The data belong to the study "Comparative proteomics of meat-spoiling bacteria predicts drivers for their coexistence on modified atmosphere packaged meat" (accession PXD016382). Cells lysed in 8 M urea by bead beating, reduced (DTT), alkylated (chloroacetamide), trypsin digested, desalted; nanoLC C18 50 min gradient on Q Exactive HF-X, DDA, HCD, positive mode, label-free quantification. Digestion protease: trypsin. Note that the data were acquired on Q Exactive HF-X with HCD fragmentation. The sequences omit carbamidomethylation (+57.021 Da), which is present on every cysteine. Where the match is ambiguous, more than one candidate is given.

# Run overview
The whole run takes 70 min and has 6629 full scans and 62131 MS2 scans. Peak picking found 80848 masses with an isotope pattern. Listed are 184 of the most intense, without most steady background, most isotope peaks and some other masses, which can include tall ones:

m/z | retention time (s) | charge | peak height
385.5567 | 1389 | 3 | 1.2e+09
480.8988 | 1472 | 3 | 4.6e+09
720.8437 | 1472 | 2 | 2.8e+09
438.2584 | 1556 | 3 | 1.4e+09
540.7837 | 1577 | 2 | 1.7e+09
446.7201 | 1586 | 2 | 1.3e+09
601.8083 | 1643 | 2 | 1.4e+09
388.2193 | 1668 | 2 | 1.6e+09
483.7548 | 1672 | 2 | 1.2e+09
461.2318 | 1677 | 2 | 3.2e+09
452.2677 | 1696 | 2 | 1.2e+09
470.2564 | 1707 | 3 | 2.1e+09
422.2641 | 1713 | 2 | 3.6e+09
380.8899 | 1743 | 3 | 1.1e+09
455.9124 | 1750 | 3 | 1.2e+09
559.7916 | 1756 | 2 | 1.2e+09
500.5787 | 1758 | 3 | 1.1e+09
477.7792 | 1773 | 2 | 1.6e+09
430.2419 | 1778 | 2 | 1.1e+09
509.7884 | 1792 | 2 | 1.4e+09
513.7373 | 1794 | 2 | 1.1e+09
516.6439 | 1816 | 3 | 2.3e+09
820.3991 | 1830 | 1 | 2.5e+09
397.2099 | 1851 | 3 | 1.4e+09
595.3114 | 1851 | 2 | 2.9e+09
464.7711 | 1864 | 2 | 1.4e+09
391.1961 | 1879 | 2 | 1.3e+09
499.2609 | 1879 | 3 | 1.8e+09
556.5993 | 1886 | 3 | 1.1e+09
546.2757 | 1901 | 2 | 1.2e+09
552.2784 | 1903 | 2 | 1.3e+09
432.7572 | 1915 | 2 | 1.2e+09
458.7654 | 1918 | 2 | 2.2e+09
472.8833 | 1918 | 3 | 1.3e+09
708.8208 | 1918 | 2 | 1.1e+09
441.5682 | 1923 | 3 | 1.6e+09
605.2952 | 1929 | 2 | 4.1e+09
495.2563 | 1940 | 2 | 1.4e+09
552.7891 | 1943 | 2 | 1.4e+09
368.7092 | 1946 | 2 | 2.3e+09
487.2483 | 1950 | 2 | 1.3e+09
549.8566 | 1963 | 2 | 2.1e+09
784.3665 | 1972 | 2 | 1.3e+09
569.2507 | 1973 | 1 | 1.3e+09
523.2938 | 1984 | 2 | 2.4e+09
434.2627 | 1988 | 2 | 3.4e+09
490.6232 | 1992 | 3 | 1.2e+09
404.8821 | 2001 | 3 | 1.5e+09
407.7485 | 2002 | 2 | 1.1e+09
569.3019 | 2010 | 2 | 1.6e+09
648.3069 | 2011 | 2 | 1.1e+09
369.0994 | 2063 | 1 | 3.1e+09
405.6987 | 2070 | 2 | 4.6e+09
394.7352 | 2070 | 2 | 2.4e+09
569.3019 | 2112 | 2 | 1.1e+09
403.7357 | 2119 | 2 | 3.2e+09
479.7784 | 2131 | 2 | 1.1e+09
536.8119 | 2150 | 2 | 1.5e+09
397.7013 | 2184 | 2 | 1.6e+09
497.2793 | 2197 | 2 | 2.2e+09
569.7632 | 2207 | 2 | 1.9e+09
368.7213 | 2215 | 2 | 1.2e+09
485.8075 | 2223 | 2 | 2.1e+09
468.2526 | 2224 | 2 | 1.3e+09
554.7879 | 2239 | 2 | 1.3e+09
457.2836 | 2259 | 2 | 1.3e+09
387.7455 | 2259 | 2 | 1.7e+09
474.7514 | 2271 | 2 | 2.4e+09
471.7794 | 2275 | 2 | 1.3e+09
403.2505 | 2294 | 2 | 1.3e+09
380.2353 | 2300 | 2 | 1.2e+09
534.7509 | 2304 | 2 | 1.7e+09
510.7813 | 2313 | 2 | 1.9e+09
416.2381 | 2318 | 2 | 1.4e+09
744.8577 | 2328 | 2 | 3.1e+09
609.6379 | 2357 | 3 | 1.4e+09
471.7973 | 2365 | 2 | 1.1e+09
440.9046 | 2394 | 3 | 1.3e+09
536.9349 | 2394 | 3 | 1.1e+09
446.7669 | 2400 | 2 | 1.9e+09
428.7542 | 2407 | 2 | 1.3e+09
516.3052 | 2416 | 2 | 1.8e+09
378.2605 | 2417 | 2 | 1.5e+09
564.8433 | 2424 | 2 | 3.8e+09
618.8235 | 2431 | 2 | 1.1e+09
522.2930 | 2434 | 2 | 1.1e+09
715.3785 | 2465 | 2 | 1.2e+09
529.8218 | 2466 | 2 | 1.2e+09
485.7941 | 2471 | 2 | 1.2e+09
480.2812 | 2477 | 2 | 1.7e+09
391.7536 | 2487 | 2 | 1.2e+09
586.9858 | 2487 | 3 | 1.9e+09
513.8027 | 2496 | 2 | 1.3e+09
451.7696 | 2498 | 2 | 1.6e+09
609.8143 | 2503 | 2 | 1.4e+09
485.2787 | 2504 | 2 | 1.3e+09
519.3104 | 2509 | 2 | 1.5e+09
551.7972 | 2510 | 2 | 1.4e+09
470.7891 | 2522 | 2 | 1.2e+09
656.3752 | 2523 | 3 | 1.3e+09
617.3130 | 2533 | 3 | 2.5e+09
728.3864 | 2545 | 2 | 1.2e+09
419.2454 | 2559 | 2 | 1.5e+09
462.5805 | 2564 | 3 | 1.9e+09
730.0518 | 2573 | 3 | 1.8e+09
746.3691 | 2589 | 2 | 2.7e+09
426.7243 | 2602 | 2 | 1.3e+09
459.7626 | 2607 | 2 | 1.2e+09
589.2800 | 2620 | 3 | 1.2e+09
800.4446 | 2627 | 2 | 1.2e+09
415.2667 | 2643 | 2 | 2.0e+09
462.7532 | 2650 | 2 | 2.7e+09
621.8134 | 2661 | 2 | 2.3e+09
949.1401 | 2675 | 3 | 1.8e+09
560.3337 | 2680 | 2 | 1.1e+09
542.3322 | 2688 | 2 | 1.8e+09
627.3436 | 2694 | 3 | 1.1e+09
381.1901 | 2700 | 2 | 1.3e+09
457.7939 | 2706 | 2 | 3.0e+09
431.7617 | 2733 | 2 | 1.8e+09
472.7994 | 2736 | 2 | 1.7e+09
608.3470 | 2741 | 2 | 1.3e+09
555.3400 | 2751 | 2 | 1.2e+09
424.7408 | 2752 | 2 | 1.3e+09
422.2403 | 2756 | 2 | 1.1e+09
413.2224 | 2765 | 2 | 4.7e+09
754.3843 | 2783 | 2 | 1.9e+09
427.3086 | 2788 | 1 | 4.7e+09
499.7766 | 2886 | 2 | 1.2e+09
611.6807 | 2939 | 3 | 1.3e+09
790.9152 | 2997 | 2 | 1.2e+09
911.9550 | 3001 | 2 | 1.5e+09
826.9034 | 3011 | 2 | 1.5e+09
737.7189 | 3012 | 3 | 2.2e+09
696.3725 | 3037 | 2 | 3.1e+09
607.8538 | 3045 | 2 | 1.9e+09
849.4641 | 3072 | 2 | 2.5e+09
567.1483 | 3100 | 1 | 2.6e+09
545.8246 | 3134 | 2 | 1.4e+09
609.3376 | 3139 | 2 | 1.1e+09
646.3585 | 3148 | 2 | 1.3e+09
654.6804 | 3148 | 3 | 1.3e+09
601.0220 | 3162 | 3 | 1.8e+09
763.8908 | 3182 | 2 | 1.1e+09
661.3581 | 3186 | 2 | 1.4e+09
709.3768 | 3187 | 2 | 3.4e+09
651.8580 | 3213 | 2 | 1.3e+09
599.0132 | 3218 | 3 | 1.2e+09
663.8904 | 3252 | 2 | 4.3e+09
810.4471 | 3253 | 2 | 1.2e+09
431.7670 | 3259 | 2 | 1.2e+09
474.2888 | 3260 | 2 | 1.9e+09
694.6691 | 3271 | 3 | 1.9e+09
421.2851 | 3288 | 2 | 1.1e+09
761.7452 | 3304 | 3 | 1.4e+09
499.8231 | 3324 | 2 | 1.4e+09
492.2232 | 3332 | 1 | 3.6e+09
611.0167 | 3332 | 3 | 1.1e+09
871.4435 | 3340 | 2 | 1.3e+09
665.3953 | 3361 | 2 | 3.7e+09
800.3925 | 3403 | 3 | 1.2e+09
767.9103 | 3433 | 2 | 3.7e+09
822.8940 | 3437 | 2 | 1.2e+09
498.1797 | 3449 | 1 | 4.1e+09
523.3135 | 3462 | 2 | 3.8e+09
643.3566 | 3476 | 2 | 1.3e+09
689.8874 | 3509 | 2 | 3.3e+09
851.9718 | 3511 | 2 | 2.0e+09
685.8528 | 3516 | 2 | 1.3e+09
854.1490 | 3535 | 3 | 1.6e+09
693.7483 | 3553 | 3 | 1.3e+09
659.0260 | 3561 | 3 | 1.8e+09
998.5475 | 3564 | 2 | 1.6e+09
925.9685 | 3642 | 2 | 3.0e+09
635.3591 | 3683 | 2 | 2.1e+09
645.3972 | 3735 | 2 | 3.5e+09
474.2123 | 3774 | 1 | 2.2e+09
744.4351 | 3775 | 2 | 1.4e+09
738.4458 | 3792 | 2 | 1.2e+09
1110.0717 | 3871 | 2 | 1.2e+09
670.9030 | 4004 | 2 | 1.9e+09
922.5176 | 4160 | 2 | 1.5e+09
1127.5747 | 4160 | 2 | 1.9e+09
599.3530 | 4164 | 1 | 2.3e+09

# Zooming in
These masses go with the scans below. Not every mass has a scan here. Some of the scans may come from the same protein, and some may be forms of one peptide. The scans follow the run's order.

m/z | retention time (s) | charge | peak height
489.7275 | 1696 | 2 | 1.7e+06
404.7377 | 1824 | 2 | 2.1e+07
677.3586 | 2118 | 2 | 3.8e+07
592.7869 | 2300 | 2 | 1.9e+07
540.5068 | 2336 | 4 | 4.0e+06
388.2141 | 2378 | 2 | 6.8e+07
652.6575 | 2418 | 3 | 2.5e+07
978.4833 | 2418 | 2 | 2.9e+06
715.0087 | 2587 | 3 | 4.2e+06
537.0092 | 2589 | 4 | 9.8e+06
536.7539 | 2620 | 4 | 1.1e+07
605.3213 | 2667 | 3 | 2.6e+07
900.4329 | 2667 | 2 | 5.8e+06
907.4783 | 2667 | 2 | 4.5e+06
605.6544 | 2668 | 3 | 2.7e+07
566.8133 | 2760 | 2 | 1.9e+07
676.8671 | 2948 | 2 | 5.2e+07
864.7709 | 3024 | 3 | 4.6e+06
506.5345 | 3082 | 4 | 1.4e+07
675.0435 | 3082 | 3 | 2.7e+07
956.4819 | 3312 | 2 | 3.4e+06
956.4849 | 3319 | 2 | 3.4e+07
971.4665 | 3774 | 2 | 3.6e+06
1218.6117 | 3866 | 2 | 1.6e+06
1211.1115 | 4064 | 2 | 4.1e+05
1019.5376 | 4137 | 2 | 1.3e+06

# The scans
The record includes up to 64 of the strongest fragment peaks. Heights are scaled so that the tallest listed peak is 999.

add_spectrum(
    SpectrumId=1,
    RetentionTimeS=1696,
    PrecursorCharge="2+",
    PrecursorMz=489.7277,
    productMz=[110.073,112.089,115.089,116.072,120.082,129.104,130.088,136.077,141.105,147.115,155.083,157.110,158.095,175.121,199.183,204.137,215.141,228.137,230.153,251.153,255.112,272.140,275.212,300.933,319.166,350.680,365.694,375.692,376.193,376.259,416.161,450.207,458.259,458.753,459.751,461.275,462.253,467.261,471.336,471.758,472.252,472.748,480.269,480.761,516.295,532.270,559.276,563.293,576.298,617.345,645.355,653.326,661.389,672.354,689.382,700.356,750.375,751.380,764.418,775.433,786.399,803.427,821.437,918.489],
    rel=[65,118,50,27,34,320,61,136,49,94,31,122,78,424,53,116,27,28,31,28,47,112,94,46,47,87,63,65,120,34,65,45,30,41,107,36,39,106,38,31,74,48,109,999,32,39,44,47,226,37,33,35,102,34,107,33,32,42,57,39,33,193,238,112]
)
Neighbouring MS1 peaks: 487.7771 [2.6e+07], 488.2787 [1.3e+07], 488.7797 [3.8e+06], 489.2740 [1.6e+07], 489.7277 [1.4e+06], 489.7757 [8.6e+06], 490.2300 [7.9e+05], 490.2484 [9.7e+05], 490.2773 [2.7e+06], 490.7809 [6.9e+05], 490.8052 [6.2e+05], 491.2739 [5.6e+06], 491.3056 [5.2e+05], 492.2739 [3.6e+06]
Assignment: YDHLMN[Deamidated]GK
Match confidence: 90%
Protein: FAD:protein FMN transferase (RAK27_12655, A0AAW9K188)
Annotated peaks: 110.073 (Imm-H), 129.104 (y1-18), 130.088 (y1-17), 136.077 (Imm-Y), 147.115 (y1), 204.137 (y2), 319.166 (y3), 350.680 (y6(2+)), 416.161 (b3), 450.207 (y4), 563.293 (y5), 700.356 (y6)

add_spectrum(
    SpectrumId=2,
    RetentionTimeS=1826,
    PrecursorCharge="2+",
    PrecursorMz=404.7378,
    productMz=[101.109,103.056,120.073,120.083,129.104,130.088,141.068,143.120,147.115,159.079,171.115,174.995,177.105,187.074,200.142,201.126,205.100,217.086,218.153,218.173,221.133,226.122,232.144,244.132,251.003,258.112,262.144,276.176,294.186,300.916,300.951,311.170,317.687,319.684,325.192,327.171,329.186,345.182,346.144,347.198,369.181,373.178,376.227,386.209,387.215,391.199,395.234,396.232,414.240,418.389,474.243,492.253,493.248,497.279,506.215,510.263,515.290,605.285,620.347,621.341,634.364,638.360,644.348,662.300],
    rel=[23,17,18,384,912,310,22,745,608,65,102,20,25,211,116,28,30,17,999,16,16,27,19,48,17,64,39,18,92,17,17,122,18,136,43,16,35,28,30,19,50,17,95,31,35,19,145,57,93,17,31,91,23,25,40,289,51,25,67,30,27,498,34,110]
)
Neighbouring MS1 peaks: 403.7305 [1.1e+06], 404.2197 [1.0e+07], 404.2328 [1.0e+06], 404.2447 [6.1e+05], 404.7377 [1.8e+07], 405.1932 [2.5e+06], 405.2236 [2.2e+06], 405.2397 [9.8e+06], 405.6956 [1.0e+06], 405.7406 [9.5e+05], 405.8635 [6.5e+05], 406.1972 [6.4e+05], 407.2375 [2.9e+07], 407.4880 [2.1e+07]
Assignment: GLKDTFK
Match confidence: 99%
Protein: FAD:protein FMN transferase (RAK27_12655, A0AAW9K188)
Annotated peaks: 101.109 (Imm-K), 120.083 (Imm-F), 129.104 (y1-18), 130.088 (y1-17), 143.120 (a2), 147.115 (y1), 171.115 (b2), 217.086 (int(DT)), 244.132 (int(KD)), 276.176 (y2-18), 294.186 (y2), 311.170 (y5-17(2+)), 319.684 (y5(2+)), 327.171 (int(KDT-18)), 345.182 (int(KDT)), 376.227 (y6(2+)), 395.234 (y3), 396.232 (b4-18), 414.240 (b4), 492.253 (y4-18), 497.279 (b5-18), 510.263 (y4), 515.290 (b5), 620.347 (y5-18), 638.360 (y5), 644.348 (b6-18)

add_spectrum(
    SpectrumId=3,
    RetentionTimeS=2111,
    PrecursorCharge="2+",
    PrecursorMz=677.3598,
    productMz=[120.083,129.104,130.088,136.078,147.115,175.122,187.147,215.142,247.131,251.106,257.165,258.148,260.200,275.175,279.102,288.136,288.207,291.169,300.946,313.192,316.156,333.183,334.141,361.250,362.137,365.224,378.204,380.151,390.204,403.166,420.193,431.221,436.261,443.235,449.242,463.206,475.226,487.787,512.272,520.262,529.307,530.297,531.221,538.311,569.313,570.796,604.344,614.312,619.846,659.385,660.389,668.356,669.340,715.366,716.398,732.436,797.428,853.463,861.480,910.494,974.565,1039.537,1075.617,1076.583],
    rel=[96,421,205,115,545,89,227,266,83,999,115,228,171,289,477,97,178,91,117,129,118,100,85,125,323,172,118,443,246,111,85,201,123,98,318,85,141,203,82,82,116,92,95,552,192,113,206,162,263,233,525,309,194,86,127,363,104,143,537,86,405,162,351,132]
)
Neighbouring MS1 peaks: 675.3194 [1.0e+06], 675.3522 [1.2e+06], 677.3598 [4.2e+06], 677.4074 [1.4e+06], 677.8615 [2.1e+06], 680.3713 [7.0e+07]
Assignment: DYTLEKNETLK
Match confidence: 99%
Protein: FAD:protein FMN transferase (RAK27_12655, A0AAW9K188)
Annotated peaks: 129.104 (y1-18), 130.088 (y1-17), 136.078 (Imm-Y), 147.115 (y1), 187.147 (int(TL-28)), 215.142 (int(TL)), 251.106 (a2), 258.148 (int(EK)), 260.200 (y2), 279.102 (b2), 361.250 (y3), 362.137 (b3-18), 380.151 (b3), 475.226 (b4-18), 487.787 (y8(2+)), 529.307 (y9-18(2+)), 538.311 (y9(2+)), 604.344 (y5), 619.846 (y10(2+)), 668.356 (prec-18(2+)), 732.436 (y6), 861.480 (y7), 974.565 (y8), 1075.617 (y9)

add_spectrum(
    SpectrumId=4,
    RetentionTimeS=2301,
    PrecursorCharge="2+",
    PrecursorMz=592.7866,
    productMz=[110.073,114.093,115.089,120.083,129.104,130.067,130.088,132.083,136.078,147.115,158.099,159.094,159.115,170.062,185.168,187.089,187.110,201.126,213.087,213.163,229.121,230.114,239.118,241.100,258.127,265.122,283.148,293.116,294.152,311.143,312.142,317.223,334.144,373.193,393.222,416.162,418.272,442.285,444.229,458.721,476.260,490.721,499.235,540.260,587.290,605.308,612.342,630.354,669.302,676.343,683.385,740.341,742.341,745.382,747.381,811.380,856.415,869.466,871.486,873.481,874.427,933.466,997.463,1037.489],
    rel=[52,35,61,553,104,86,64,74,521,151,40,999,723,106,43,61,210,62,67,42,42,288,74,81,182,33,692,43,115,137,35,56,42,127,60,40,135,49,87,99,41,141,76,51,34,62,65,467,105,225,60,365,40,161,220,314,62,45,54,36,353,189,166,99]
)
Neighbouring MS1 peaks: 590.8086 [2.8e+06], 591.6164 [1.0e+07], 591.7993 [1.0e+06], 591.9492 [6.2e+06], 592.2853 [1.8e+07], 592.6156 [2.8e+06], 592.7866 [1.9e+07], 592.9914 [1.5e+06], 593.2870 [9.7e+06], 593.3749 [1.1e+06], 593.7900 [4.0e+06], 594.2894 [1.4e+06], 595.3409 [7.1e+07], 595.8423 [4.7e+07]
Assignment: FYEDPDTGIK
Match confidence: 99%
Protein: FAD:protein FMN transferase (RAK27_12655, A0AAW9K188)
Annotated peaks: 120.083 (Imm-F), 129.104 (y1-18), 130.088 (y1-17), 136.078 (Imm-Y), 147.115 (y1), 283.148 (a2), 311.143 (b2), 317.223 (y3), 373.193 (y7(2+)), 418.272 (y4), 612.342 (y6-18), 630.354 (y6), 745.382 (y7), 856.415 (y8-18), 874.427 (y8), 1037.489 (y9)

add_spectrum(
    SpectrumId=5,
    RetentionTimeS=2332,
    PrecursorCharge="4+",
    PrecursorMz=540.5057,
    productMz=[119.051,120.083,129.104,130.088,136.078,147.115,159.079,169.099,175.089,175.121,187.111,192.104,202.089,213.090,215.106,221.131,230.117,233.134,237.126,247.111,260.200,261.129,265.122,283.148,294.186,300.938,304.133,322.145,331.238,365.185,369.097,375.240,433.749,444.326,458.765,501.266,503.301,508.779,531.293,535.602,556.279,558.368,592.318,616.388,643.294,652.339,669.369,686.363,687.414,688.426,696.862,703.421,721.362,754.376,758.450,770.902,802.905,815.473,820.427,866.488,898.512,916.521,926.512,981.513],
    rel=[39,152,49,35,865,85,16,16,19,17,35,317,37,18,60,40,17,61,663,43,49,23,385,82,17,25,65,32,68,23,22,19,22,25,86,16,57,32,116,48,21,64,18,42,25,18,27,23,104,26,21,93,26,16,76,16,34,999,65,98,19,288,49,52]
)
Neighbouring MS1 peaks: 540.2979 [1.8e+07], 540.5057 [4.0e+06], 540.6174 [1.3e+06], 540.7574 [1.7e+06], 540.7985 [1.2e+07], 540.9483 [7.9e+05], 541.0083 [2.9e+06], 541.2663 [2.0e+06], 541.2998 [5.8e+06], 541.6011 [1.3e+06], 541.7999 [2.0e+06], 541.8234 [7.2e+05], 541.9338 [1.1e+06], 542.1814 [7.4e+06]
Assignment: FYEDPDTGIKYDHLM[Oxidation]NGK
Match confidence: 60%
Alternatives: something else, probability 40%
Protein: FAD:protein FMN transferase (RAK27_12655, A0AAW9K188), if the peptide is right
Annotated peaks: 120.083 (Imm-F), 129.104 (y1-18), 130.088 (y1-17), 136.078 (Imm-Y), 147.115 (y1), 187.111 (y2-17), 283.148 (a2), 535.602 (y14(3+)), 696.862 (y12(2+)), 754.376 (y13(2+)), 770.902 (y14-64(2+)), 802.905 (y14(2+))
Looks chimeric with: YTGAENLALK, charge 2, m/z 540.30; its peaks: 260.200 (y2), 265.122 (b2), 322.145 (b3), 331.238 (y3), 444.326 (y4), 558.368 (y5), 687.414 (y6), 758.450 (y7), 815.473 (y8), 916.521 (y9)

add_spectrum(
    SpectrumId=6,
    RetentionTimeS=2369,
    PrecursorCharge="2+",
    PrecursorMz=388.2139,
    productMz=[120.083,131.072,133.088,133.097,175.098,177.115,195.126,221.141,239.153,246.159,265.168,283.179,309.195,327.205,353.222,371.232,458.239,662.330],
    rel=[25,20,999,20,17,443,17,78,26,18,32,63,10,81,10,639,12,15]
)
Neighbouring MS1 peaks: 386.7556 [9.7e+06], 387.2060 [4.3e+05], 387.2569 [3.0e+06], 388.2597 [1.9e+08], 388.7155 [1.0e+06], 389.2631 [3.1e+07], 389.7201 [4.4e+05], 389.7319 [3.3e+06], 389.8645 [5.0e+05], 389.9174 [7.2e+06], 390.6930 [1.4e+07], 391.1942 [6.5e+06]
Assignment: IGFPDAR
Match confidence: 90%
Protein: FAD:protein FMN transferase (RAK27_12655, A0AAW9K188)
Annotated peaks: 120.083 (Imm-F), 246.159 (y2), 458.239 (y4), 662.330 (y6)

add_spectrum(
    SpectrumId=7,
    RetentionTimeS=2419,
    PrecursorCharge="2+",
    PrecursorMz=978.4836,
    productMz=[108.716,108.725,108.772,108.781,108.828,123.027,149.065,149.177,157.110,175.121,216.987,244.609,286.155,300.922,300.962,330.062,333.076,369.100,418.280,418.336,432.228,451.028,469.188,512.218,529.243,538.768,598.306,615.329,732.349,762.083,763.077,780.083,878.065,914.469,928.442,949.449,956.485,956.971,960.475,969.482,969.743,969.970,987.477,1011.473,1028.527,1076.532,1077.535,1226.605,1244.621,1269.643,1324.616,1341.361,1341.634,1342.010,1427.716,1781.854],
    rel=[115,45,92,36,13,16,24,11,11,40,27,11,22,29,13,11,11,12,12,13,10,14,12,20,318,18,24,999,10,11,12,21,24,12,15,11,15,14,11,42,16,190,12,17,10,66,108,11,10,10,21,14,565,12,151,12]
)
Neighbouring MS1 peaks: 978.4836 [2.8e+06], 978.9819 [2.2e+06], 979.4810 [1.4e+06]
Assignment: REGADWNVGIQDPNQTR
Match confidence: 90%
Protein: FAD:protein FMN transferase (RAK27_12655, A0AAW9K188)
Annotated peaks: 157.110 (y1-18), 175.121 (y1), 286.155 (b2), 512.218 (b5-17), 529.243 (b5), 598.306 (y5-17), 615.329 (y5), 928.442 (b8), 969.482 (prec-18(2+)), 969.970 (prec-17(2+)), 1028.527 (y9), 1226.605 (b11), 1324.616 (b12-17), 1341.634 (b12), 1427.716 (y12), 1781.854 (b16)

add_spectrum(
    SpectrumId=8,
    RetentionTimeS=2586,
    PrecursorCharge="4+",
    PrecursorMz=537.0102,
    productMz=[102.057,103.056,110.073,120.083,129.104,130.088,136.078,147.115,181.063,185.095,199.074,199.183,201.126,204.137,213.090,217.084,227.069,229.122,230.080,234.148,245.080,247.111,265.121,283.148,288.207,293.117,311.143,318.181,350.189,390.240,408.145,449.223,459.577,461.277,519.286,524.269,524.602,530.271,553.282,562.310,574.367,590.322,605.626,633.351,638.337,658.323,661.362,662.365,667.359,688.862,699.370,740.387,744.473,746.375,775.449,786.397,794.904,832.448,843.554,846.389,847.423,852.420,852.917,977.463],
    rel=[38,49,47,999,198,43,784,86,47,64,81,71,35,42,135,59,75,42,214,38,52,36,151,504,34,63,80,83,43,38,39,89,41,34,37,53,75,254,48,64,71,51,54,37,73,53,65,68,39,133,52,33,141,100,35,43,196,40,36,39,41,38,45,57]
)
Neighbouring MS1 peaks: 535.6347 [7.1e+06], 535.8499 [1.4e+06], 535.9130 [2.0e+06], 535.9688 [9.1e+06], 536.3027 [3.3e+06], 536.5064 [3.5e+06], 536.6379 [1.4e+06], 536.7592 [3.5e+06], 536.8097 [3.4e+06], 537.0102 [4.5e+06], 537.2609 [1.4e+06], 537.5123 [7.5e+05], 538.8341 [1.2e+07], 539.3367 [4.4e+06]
Assignment: FYEDPDTGIKYDHLMNGK via the M+2 peak
Match confidence: 99%
Protein: FAD:protein FMN transferase (RAK27_12655, A0AAW9K188)
Annotated peaks: 102.057 (Imm-E), 110.073 (Imm-H), 120.083 (Imm-F), 129.104 (y1-18), 130.088 (y1-17), 136.078 (Imm-Y), 147.115 (y1), 185.095 (int(DP-28)), 199.074 (int(DT-18)), 204.137 (y2), 213.090 (int(DP)), 217.084 (int(DT)), 227.069 (int(ED-18)), 245.080 (int(ED)), 265.121 (int(YE-28)), 283.148 (a2), 293.117 (int(YE)), 311.143 (b2), 318.181 (y3), 350.189 (y6(2+)), 408.145 (int(YED)), 449.223 (y4), 459.577 (y12(3+)), 530.271 (y14(3+)), 553.282 (y9(2+)), 562.310 (y5), 638.337 (y11(2+)), 688.862 (y12(2+)), 699.370 (y6), 746.375 (y13(2+)), 786.397 (y14-17(2+)), 794.904 (y14(2+)), 852.420 (y15(2+)), 852.917 (y15(2+)+i), 977.463 (y8)

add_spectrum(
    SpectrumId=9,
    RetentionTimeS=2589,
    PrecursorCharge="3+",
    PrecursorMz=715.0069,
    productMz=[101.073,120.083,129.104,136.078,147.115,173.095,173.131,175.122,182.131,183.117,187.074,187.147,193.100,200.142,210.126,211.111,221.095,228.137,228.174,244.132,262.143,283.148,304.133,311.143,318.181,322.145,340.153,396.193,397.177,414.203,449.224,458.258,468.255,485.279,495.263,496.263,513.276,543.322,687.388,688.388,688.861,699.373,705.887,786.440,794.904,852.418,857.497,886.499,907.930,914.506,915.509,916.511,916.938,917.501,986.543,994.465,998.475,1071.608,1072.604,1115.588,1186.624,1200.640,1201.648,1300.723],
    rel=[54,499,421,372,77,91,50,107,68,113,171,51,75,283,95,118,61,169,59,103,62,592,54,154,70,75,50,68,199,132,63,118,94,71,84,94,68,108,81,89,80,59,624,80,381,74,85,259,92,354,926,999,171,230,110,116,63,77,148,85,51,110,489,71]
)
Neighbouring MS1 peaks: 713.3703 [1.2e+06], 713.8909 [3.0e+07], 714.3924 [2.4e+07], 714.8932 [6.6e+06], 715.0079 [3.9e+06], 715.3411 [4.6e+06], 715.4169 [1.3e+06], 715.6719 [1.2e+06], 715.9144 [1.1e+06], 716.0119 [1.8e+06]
Against scan 4, this peptide measures about 958.44 Da heavier. The peaks in common include scan 4's b2 and y1. Moved by the same mass, divided by the ion's charge: scan 4's y7(2+) to 852.418 (y15(2+) here).
Assignment: FYEDPDTGIKYDHLMNGK
Match confidence: 99%
Protein: FAD:protein FMN transferase (RAK27_12655, A0AAW9K188)
Annotated peaks: 120.083 (Imm-F), 129.104 (y1-18), 136.078 (Imm-Y), 147.115 (y1), 283.148 (a2), 311.143 (b2), 318.181 (y3), 449.224 (y4), 688.861 (y12(2+)), 699.373 (y6), 794.904 (y14(2+)), 852.418 (y15(2+)), 907.930 (y16-18(2+)), 916.938 (y16(2+)), 998.475 (y17(2+)), 1200.640 (y10-18)
Looks chimeric with: TAAAEEAVQEAAIR, charge 2, m/z 715.38; its peaks: 173.095 (b2), 175.122 (y1), 244.132 (b3), 687.388 (y6), 857.497 (y8), 986.543 (y9), 1115.588 (y10), 1186.624 (y11)

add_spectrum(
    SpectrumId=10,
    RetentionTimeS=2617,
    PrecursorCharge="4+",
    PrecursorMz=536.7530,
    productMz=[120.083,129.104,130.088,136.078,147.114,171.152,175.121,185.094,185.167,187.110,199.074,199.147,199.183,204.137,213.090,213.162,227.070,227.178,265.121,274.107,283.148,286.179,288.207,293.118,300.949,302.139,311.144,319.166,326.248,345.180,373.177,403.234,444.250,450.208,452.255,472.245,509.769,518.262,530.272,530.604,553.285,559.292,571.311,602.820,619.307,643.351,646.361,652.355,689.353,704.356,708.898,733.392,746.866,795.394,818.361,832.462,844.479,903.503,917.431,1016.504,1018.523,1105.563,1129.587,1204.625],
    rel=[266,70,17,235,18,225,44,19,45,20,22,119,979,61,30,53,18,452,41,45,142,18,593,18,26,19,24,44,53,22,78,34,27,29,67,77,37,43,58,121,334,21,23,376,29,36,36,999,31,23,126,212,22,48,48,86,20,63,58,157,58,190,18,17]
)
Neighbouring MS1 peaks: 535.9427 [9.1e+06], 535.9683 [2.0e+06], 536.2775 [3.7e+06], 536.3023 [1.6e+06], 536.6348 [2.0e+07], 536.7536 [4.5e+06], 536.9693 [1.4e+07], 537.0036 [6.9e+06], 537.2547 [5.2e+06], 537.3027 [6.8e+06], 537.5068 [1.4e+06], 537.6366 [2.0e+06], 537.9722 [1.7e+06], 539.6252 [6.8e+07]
Compared with scan 9, this peptide measures about 0.98 Da heavier. The peaks in common include that scan's b2 and y1. Shifted by that mass, divided by the ion's charge: scan 9's y3 to 319.166, y4 to 450.208, y12(2+) to 689.353, y14(2+) to 795.394, y16(2+) to 917.431.
Assignment: FYEDPDTGIKYDHLMN[Deamidated]GK
Match confidence: 90%
Protein: FAD:protein FMN transferase (RAK27_12655, A0AAW9K188)
Annotated peaks: 120.083 (Imm-F), 129.104 (y1-18), 130.088 (y1-17), 136.078 (Imm-Y), 147.114 (y1), 187.110 (y2-17), 204.137 (y2), 283.148 (a2), 302.139 (y3-17), 311.144 (b2), 319.166 (y3), 450.208 (y4), 530.604 (y14(3+)), 689.353 (y12(2+)), 746.866 (y13(2+)), 795.394 (y14(2+)), 917.431 (y16(2+))

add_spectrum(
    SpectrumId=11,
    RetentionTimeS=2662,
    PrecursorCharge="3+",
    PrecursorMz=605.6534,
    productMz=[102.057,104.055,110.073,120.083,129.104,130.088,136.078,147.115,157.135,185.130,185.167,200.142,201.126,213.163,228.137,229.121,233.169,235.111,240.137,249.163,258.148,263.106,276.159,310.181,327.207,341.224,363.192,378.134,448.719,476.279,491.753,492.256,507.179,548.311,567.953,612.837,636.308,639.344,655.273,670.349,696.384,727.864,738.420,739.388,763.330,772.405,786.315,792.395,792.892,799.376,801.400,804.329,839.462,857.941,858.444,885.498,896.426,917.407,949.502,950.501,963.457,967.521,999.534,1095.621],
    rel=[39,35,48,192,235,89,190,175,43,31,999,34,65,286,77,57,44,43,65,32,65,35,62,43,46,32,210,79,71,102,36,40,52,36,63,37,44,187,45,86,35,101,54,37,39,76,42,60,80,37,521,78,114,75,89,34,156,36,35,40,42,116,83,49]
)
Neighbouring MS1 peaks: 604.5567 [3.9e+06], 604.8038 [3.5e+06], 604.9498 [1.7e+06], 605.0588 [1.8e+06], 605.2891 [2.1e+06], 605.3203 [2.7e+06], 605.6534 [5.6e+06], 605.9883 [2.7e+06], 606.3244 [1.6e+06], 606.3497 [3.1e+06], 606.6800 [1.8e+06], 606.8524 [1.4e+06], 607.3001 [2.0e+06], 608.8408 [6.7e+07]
Assignment: VIFDDEKQTVYLSEK via the M+1 peak
Match confidence: 99%
Protein: FAD:protein FMN transferase (RAK27_12655, A0AAW9K188)
Annotated peaks: 102.057 (Imm-E), 120.083 (Imm-F), 129.104 (y1-18), 130.088 (y1-17), 136.078 (Imm-Y), 147.115 (y1), 185.167 (a2), 201.126 (int(TV)), 213.163 (b2), 235.111 (int(FD-28)), 258.148 (y2-18), 263.106 (int(FD)), 276.159 (y2), 363.192 (y3), 378.134 (int(FDD)), 476.279 (y4), 507.179 (int(FDDE)), 548.311 (y9(2+)), 612.837 (y10(2+)), 639.344 (y5), 670.349 (y11(2+)), 727.864 (y12(2+)), 738.420 (y6), 792.395 (y13-18(2+)), 792.892 (y13-17(2+)), 801.400 (y13(2+)), 839.462 (y7), 857.941 (y14(2+)), 858.444 (y14(2+)+i), 950.501 (y8-17), 967.521 (y8), 1095.621 (y9)

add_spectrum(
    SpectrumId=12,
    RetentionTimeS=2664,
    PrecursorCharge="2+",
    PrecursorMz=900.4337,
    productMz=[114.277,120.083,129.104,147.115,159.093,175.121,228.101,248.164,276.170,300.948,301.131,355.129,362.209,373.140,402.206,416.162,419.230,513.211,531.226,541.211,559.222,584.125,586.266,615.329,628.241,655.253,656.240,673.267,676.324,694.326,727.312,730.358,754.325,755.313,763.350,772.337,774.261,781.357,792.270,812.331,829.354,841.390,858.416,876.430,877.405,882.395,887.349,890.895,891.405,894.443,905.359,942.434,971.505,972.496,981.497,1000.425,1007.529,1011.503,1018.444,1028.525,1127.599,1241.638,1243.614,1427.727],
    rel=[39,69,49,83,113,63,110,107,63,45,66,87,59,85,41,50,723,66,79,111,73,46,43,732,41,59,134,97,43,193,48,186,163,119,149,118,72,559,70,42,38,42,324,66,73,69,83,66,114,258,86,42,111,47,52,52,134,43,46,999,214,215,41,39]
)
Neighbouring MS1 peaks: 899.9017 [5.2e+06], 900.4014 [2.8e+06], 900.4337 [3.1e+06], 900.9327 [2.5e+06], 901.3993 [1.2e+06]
Compared with scan 7, the neutral mass is about 156.10 Da lighter. The peaks in common include scan 7's y1, y5, y9 and y12. Shifted by that mass: scan 7's b5 to 373.140 (b4 here), b8 to 772.337 (b7 here).
Assignment: EGADWNVGIQDPNQTR
Match confidence: 99%
Protein: FAD:protein FMN transferase (RAK27_12655, A0AAW9K188)
Annotated peaks: 159.093 (Imm-W), 175.121 (y1), 276.170 (y2), 301.131 (int(WN)), 355.129 (b4-18), 373.140 (b4), 416.162 (int(DWN)), 531.226 (a5), 541.211 (b5-18), 559.222 (b5), 615.329 (y5), 655.253 (b6-18), 656.240 (b6-17), 673.267 (b6), 730.358 (y6), 754.325 (b7-18), 755.313 (b7-17), 772.337 (b7), 812.331 (b8-17), 829.354 (b8), 841.390 (y7-17), 858.416 (y7), 971.505 (y8), 1011.503 (y9-17), 1028.525 (y9), 1127.599 (y10), 1241.638 (y11), 1427.727 (y12)

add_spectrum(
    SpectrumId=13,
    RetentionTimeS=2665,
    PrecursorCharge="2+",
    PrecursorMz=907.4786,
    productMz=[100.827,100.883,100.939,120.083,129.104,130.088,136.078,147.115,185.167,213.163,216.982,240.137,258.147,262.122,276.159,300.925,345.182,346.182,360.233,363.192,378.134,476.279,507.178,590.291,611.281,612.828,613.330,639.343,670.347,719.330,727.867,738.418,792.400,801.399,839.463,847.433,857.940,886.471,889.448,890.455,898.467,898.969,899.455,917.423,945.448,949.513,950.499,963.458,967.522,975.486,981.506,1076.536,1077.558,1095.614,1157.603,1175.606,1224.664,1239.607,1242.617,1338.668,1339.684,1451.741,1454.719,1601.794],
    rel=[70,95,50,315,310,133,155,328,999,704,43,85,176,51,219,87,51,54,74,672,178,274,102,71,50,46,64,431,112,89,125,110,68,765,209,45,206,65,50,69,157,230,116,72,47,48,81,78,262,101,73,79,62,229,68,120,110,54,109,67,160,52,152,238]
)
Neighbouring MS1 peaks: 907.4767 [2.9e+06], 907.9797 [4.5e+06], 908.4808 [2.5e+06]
Assignment: VIFDDEKQTVYLSEK
Match confidence: 99%
Protein: FAD:protein FMN transferase (RAK27_12655, A0AAW9K188)
Annotated peaks: 120.083 (Imm-F), 129.104 (y1-18), 130.088 (y1-17), 136.078 (Imm-Y), 147.115 (y1), 185.167 (a2), 213.163 (b2), 258.147 (y2-18), 276.159 (y2), 345.182 (y3-18), 360.233 (b3), 363.192 (y3), 378.134 (int(FDD)), 476.279 (y4), 507.178 (int(FDDE)), 590.291 (b5), 612.828 (y10(2+)), 613.330 (y10(2+)+i), 639.343 (y5), 670.347 (y11(2+)), 719.330 (b6), 727.867 (y12(2+)), 738.418 (y6), 792.400 (y13-18(2+)), 801.399 (y13(2+)), 839.463 (y7), 847.433 (b7), 857.940 (y14(2+)), 898.467 (prec-18(2+)), 898.969 (prec-17(2+)), 949.513 (y8-18), 950.499 (y8-17), 967.522 (y8), 975.486 (b8), 1076.536 (b9), 1095.614 (y9), 1157.603 (b10-18), 1175.606 (b10), 1224.664 (y10), 1338.668 (b11), 1339.684 (y11), 1451.741 (b12), 1454.719 (y12), 1601.794 (y13)

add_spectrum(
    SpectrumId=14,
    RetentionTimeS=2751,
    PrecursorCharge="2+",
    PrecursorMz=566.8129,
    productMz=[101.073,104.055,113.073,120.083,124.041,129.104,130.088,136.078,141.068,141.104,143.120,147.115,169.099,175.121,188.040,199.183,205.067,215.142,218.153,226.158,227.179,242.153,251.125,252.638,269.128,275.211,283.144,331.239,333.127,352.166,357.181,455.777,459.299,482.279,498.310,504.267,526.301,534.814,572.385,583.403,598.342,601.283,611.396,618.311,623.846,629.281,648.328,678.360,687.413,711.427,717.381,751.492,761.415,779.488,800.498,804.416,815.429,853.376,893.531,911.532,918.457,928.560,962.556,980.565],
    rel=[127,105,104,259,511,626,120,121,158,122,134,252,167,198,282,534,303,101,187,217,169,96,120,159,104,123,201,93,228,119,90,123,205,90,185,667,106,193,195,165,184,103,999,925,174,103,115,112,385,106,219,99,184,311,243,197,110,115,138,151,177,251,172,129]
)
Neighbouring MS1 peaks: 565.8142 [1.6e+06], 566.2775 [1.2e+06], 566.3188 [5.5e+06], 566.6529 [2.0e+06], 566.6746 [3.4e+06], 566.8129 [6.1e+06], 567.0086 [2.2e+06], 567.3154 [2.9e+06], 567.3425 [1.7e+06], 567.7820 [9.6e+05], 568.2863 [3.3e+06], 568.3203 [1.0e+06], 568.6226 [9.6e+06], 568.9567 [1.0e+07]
Assignment: GM[Oxidation]QLDLGAIAK
Match confidence: 99%
Protein: FAD:protein FMN transferase (RAK27_12655, A0AAW9K188)
Annotated peaks: 101.073 (Imm-Q), 104.055 (Imm-M), 129.104 (y1-18), 130.088 (y1-17), 141.068 (b2-64), 147.115 (y1), 205.067 (b2), 218.153 (y2), 242.153 (int(LGA)), 269.128 (b3-64), 331.239 (y3), 333.127 (b3), 357.181 (int(QLD)), 455.777 (y9-18(2+)), 459.299 (y5), 534.814 (prec-64(2+)), 572.385 (y6), 687.413 (y7), 800.498 (y8), 911.532 (y9-17), 928.560 (y9)

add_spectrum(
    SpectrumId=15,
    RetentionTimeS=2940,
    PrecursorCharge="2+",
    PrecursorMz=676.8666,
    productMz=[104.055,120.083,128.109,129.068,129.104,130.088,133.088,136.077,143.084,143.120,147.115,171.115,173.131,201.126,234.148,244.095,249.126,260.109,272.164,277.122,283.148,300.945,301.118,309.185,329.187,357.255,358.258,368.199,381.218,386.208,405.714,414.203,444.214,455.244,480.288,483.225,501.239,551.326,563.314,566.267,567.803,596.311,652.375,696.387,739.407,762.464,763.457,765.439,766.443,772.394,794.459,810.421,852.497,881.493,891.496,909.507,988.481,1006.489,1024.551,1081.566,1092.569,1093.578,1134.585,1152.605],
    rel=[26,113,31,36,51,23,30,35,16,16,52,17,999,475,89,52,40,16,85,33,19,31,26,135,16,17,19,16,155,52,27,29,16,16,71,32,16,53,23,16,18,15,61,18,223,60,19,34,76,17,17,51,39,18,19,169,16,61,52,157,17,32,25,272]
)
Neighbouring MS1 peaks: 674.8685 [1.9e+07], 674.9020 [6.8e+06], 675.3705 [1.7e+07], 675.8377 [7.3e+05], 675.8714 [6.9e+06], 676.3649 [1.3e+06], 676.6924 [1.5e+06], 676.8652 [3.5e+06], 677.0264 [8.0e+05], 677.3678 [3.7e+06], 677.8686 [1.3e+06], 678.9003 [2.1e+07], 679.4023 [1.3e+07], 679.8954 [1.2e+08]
Assignment: SIAGDGLSTAVFSK
Match confidence: 99%
Protein: FAD:protein FMN transferase (RAK27_12655, A0AAW9K188)
Annotated peaks: 120.083 (Imm-F), 129.068 (int(AG)), 129.104 (y1-18), 130.088 (y1-17), 143.120 (int(GL-28)), 147.115 (y1), 171.115 (int(GL)), 173.131 (a2), 201.126 (b2), 234.148 (y2), 244.095 (int(AGD)), 272.164 (b3), 301.118 (int(AGDG)), 329.187 (b4), 381.218 (y3), 444.214 (b5), 480.288 (y4), 483.225 (b6-18), 501.239 (b6), 551.326 (y5), 567.803 (y12-18(2+)), 596.311 (b7-18), 652.375 (y6), 739.407 (y7), 852.497 (y8), 1024.551 (y10), 1081.566 (y11), 1134.585 (y12-18), 1152.605 (y12)

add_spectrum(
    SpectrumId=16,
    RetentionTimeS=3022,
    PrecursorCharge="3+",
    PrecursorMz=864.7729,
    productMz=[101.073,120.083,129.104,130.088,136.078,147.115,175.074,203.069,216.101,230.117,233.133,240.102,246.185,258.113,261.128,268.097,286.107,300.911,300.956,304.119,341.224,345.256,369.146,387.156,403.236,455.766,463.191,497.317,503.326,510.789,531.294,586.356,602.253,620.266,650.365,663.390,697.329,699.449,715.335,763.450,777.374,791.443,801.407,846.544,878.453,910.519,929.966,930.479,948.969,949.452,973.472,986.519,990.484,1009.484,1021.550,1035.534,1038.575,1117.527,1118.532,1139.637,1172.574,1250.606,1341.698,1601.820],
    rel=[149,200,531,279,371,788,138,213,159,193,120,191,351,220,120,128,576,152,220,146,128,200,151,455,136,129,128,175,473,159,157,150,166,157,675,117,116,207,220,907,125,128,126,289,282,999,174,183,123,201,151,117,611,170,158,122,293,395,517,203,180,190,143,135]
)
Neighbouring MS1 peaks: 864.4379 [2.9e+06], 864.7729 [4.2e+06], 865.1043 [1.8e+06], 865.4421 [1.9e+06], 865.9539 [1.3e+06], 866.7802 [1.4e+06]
Assignment: DSTTNTIKEPYSDTQFLM[Oxidation]GTVVK via the M+1 peak
Match confidence: 99%
Protein: FAD:protein FMN transferase (RAK27_12655, A0AAW9K188)
Annotated peaks: 101.073 (Imm-Q), 120.083 (Imm-F), 129.104 (y1-18), 130.088 (y1-17), 136.078 (Imm-Y), 147.115 (y1), 175.074 (a2), 203.069 (b2), 216.101 (int(TN)), 230.117 (int(TQ)), 233.133 (int(PY-28)), 246.185 (y2), 261.128 (int(PY)), 286.107 (b3-18), 304.119 (b3), 345.256 (y3), 387.156 (b4-18), 455.766 (y8(2+)), 463.191 (int(PYSD)), 503.326 (y5), 510.789 (y9-18(2+)), 602.253 (b6-18), 620.266 (b6), 650.365 (y6), 699.449 (y7-64), 715.335 (b7-18), 763.450 (y7), 777.374 (b14(2+)), 801.407 (y14(2+)), 910.519 (y8), 929.966 (y16(2+)), 973.472 (b9-17), 986.519 (y17(2+)), 990.484 (b9), 1021.550 (y9-17), 1038.575 (y9), 1139.637 (y10), 1250.606 (b11), 1341.698 (y12), 1601.820 (y14)

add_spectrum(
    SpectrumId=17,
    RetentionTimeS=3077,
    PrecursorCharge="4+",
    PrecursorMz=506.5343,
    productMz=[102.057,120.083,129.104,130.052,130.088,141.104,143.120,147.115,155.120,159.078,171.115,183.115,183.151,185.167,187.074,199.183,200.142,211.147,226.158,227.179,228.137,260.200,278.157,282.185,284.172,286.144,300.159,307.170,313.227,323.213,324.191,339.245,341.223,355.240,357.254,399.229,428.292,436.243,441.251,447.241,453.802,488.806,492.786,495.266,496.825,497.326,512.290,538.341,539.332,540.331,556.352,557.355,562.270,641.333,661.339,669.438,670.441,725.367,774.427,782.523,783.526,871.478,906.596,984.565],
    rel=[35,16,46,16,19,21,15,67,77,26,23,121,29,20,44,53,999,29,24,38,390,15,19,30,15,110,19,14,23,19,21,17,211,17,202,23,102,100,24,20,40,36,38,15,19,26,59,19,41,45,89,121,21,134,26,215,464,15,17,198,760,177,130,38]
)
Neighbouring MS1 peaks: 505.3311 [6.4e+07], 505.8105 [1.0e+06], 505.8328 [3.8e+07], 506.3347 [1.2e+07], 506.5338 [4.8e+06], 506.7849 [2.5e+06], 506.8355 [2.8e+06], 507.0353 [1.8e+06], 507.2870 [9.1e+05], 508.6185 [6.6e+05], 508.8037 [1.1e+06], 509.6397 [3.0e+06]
Assignment: KPSQAEIDAVLPLVDYHK
Match confidence: 90%
Protein: FAD:protein FMN transferase (RAK27_12655, A0AAW9K188)
Annotated peaks: 102.057 (Imm-E), 129.104 (y1-18), 130.088 (y1-17), 147.115 (y1), 226.158 (b2), 436.243 (y7(2+)), 441.251 (b4), 447.241 (y3), 492.786 (y8(2+)), 495.266 (b5-17), 512.290 (b5), 562.270 (y4), 641.333 (b6), 661.339 (y5), 774.427 (y6), 871.478 (y7), 984.565 (y8)
Looks chimeric with: NLLLQAPLK, charge 2, m/z 505.33; its peaks: 228.137 (b2), 260.200 (y2), 341.223 (b3), 357.254 (y3), 428.292 (y4), 556.352 (y5), 669.438 (y6), 782.523 (y7)

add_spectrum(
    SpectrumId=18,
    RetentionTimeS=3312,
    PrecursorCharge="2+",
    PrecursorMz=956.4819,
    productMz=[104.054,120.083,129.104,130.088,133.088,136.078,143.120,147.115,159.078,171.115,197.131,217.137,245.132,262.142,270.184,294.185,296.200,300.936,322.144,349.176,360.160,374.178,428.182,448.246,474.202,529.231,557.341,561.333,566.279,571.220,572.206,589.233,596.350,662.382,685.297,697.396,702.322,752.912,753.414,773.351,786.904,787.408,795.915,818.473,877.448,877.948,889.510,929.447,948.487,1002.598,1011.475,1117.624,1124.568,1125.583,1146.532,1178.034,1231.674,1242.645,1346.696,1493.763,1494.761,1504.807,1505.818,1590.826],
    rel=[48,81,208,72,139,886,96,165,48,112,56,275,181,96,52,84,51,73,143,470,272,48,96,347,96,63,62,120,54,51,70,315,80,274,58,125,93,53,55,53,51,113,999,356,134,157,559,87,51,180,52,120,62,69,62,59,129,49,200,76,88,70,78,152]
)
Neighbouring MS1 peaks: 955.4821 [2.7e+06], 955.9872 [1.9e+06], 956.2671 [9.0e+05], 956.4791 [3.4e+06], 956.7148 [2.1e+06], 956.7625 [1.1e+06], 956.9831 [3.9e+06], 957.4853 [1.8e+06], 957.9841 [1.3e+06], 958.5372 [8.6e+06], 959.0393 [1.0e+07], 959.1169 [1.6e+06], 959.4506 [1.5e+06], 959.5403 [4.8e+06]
Assignment: TGYPFDNDIAGVTIVSDK
Match confidence: 99%
Protein: FAD:protein FMN transferase (RAK27_12655, A0AAW9K188)
Annotated peaks: 120.083 (Imm-F), 129.104 (y1-18), 130.088 (y1-17), 136.078 (Imm-Y), 147.115 (y1), 159.078 (b2), 217.137 (int(PF-28)), 245.132 (int(PF)), 262.142 (y2), 322.144 (b3), 349.176 (y3), 360.160 (int(PFD)), 448.246 (y4), 474.202 (int(PFDN)), 561.333 (y5), 589.233 (int(PFDND)), 662.382 (y6), 702.322 (int(PFDNDI)), 786.904 (y15-18(2+)), 787.408 (y15-17(2+)), 795.915 (y15(2+)), 818.473 (y8), 877.448 (y16(2+)), 877.948 (y16(2+)+i), 889.510 (y9), 1002.598 (y10), 1117.624 (y11), 1231.674 (y12), 1346.696 (y13), 1493.763 (y14), 1494.761 (y14+i), 1590.826 (y15)

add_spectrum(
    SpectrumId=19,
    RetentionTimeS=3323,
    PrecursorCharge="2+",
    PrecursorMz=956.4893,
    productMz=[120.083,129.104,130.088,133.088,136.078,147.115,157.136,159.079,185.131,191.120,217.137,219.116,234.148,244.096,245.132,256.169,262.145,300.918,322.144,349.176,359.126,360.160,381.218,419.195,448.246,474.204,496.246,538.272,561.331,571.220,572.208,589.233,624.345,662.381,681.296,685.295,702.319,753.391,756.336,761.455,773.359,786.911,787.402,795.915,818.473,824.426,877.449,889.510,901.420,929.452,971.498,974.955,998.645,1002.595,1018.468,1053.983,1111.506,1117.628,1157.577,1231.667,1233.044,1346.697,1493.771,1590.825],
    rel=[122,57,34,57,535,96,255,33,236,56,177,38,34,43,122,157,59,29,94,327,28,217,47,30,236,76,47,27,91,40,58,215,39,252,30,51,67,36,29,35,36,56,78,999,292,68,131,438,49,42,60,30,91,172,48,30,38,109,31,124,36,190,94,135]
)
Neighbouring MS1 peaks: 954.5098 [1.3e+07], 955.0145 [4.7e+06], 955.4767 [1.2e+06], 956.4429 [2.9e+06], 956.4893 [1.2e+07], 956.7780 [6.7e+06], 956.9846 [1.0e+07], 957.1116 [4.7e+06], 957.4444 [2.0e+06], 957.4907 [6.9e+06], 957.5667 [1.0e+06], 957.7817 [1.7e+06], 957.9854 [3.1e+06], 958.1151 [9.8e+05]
The same precursor as scan 18 and at about the same time. Shared peaks include that scan's y10, y11, y12, y13, y14, y15, y15(2+) and y16(2+).
Assignment: TGYPFDNDIAGVTIVSDK
Match confidence: 90%
Protein: FAD:protein FMN transferase (RAK27_12655, A0AAW9K188)
Annotated peaks: 120.083 (Imm-F), 129.104 (y1-18), 130.088 (y1-17), 136.078 (Imm-Y), 147.115 (y1), 157.136 (int(IA-28)), 159.079 (b2), 185.131 (int(IA)), 217.137 (int(PF-28)), 245.132 (int(PF)), 262.145 (y2), 322.144 (b3), 349.176 (y3), 360.160 (int(PFD)), 419.195 (b4), 448.246 (y4), 474.204 (int(PFDN)), 561.331 (y5), 589.233 (int(PFDND)), 662.381 (y6), 681.296 (b6), 702.319 (int(PFDNDI)), 761.455 (y7), 786.911 (y15-18(2+)), 787.402 (y15-17(2+)), 795.915 (y15(2+)), 818.473 (y8), 877.449 (y16(2+)), 889.510 (y9), 1002.595 (y10), 1117.628 (y11), 1231.667 (y12), 1346.697 (y13), 1493.771 (y14), 1590.825 (y15)

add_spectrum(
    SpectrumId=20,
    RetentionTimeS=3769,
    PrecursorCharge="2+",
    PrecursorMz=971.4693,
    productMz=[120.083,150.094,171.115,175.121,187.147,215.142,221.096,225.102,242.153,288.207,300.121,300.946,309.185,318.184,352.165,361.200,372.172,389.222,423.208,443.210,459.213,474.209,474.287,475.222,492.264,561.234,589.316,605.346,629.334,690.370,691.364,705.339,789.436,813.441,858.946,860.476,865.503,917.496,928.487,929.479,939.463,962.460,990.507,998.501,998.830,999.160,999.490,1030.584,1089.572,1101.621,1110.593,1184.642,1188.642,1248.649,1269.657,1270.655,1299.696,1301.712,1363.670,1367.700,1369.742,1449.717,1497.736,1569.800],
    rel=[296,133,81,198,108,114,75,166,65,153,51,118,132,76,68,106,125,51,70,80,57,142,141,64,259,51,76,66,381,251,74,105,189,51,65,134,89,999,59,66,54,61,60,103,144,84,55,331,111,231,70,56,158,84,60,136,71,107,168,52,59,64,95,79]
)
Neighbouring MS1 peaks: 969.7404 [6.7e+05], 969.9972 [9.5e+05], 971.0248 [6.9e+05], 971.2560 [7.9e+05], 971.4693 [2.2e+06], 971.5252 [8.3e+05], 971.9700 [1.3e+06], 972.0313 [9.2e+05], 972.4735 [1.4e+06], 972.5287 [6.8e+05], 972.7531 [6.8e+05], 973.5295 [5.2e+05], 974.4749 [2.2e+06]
Assignment: TSEGGFDM[Oxidation]AIGAVTDLWR
Match confidence: 99%
Protein: FAD:protein FMN transferase (RAK27_12655, A0AAW9K188)
Annotated peaks: 120.083 (Imm-F), 171.115 (int(IG)), 175.121 (y1), 242.153 (int(AIG)), 300.121 (b3-18), 361.200 (y2), 474.287 (y3), 561.234 (b6-18), 589.316 (y4), 690.370 (y5), 789.436 (y6), 860.476 (y7), 917.496 (y8), 939.463 (prec-64(2+)), 962.460 (prec-18(2+)), 1030.584 (y9), 1101.621 (y10), 1248.649 (y11), 1363.670 (y12)

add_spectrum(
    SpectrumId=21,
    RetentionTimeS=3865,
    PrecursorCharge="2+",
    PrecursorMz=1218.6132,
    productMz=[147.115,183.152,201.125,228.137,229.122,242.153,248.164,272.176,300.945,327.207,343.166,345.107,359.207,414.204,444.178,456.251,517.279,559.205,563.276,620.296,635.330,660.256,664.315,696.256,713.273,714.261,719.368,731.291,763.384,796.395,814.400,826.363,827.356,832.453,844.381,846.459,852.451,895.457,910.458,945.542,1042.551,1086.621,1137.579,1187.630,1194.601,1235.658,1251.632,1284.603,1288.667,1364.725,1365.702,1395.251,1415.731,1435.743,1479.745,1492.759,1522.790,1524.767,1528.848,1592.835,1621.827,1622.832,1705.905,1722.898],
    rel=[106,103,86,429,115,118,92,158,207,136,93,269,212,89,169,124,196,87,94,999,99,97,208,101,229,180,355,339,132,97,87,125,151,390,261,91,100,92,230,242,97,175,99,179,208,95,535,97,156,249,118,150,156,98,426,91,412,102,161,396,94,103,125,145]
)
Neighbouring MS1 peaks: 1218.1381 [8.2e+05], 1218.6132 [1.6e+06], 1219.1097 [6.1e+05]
Assignment: DNDVDTAIIDLGGNIFVM[Oxidation]GTSPR
Match confidence: 90%
Protein: FAD:protein FMN transferase (RAK27_12655, A0AAW9K188)
Annotated peaks: 201.125 (int(ID-28)), 228.137 (int(NI)), 229.122 (int(ID)), 272.176 (y2), 343.166 (int(DLGG)), 345.107 (b3), 359.207 (y3), 444.178 (b4), 517.279 (y5), 559.205 (b5), 660.256 (b6), 664.315 (y6), 713.273 (b7-18), 714.261 (b7-17), 731.291 (b7), 763.384 (y7), 826.363 (b8-18), 827.356 (b8-17), 844.381 (b8), 846.459 (y8-64), 910.458 (y8), 1137.579 (y10), 1187.630 (y12-64), 1194.601 (y11), 1251.632 (y12), 1364.725 (y13), 1479.745 (y14), 1592.835 (y15), 1705.905 (y16)

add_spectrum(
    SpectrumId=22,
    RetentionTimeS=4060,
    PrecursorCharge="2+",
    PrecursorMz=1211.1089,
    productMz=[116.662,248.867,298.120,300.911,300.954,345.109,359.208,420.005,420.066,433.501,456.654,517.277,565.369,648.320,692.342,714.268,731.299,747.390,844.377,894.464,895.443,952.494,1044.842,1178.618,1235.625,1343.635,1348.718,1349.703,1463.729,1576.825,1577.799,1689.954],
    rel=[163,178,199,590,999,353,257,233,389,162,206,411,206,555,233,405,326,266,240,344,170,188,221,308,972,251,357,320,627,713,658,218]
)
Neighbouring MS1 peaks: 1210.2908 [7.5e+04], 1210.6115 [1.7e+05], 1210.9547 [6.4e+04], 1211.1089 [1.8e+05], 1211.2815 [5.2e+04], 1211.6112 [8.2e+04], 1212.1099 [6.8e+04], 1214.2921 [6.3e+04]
Assignment: DNDVDTAIIDLGGNIFVMGTSPR via the M+1 peak
Match confidence: 99%
Protein: FAD:protein FMN transferase (RAK27_12655, A0AAW9K188)
Annotated peaks: 345.109 (b3), 359.208 (y3), 517.277 (y5), 648.320 (y6), 714.268 (b7-17), 731.299 (b7), 747.390 (y7), 844.377 (b8), 894.464 (y8), 1178.618 (y11), 1235.625 (y12), 1348.718 (y13), 1463.729 (y14), 1576.825 (y15)

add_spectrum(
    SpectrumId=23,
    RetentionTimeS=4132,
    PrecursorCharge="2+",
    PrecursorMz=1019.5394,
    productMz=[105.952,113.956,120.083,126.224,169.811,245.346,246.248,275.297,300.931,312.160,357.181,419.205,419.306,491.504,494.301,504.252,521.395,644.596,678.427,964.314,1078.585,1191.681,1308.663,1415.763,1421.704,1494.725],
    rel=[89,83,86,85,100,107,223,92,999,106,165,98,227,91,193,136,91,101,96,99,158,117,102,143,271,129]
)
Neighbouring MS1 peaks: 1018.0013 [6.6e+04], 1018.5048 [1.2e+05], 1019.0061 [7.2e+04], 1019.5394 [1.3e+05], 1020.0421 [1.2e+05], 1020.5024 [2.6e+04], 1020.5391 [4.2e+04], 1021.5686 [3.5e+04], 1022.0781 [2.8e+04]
Assignment: GGLEFIDDIDGVEAIFVTK
Match confidence: 90%
Protein: FAD:protein FMN transferase (RAK27_12655, A0AAW9K188)
Annotated peaks: 120.083 (Imm-F), 357.181 (b4), 494.301 (y4), 504.252 (b5), 678.427 (y6), 1078.585 (y10), 1191.681 (y11), 1421.704 (y13)

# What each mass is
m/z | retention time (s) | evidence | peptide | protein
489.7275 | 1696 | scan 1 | YDHLMN[Deamidated]GK | FAD:protein FMN transferase (A0AAW9K188)
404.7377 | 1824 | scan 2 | GLKDTFK | FAD:protein FMN transferase (A0AAW9K188)
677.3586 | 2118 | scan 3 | DYTLEKNETLK | FAD:protein FMN transferase (A0AAW9K188)
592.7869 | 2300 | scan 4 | FYEDPDTGIK | FAD:protein FMN transferase (A0AAW9K188)
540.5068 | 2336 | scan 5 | FYEDPDTGIKYDHLM[Oxidation]NGK (uncertain) | FAD:protein FMN transferase (A0AAW9K188), if the peptide is right
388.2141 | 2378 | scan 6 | IGFPDAR | FAD:protein FMN transferase (A0AAW9K188)
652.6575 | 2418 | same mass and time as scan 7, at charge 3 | REGADWNVGIQDPNQTR | FAD:protein FMN transferase (A0AAW9K188)
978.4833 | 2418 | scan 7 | REGADWNVGIQDPNQTR | FAD:protein FMN transferase (A0AAW9K188)
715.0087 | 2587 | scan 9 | FYEDPDTGIKYDHLMNGK | FAD:protein FMN transferase (A0AAW9K188)
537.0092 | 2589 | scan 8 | FYEDPDTGIKYDHLMNGK via the M+2 peak | FAD:protein FMN transferase (A0AAW9K188)
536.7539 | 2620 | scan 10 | FYEDPDTGIKYDHLMN[Deamidated]GK | FAD:protein FMN transferase (A0AAW9K188)
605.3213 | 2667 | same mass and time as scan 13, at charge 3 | VIFDDEKQTVYLSEK | FAD:protein FMN transferase (A0AAW9K188)
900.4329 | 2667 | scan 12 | EGADWNVGIQDPNQTR | FAD:protein FMN transferase (A0AAW9K188)
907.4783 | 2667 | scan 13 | VIFDDEKQTVYLSEK | FAD:protein FMN transferase (A0AAW9K188)
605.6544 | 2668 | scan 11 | VIFDDEKQTVYLSEK via the M+1 peak | FAD:protein FMN transferase (A0AAW9K188)
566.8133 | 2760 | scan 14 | GM[Oxidation]QLDLGAIAK | FAD:protein FMN transferase (A0AAW9K188)
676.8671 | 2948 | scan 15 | SIAGDGLSTAVFSK | FAD:protein FMN transferase (A0AAW9K188)
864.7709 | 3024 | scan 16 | DSTTNTIKEPYSDTQFLM[Oxidation]GTVVK via the M+1 peak | FAD:protein FMN transferase (A0AAW9K188)
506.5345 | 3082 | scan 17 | KPSQAEIDAVLPLVDYHK | FAD:protein FMN transferase (A0AAW9K188)
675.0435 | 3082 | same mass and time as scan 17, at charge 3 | KPSQAEIDAVLPLVDYHK | FAD:protein FMN transferase (A0AAW9K188)
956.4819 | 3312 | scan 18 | TGYPFDNDIAGVTIVSDK | FAD:protein FMN transferase (A0AAW9K188)
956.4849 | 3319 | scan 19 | TGYPFDNDIAGVTIVSDK | FAD:protein FMN transferase (A0AAW9K188)
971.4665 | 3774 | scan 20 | TSEGGFDM[Oxidation]AIGAVTDLWR | FAD:protein FMN transferase (A0AAW9K188)
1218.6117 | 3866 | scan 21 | DNDVDTAIIDLGGNIFVM[Oxidation]GTSPR | FAD:protein FMN transferase (A0AAW9K188)
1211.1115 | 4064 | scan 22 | DNDVDTAIIDLGGNIFVMGTSPR via the M+1 peak | FAD:protein FMN transferase (A0AAW9K188)
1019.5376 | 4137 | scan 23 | GGLEFIDDIDGVEAIFVTK | FAD:protein FMN transferase (A0AAW9K188)

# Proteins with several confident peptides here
- Scans 1, 2, 3, 4, 6, 7, 8, 9, 10, 11, 12, 13, 14, 15, 16, 17, 18, 19, 20, 21, 22 and 23: 17 peptides of FAD:protein FMN transferase (RAK27_12655, A0AAW9K188). These scans cover residues 37-59, 125-193, 206-245, 268-317, 321-339, 348-354 and 359-369 of its 369 residues. Scan 5 may belong here too.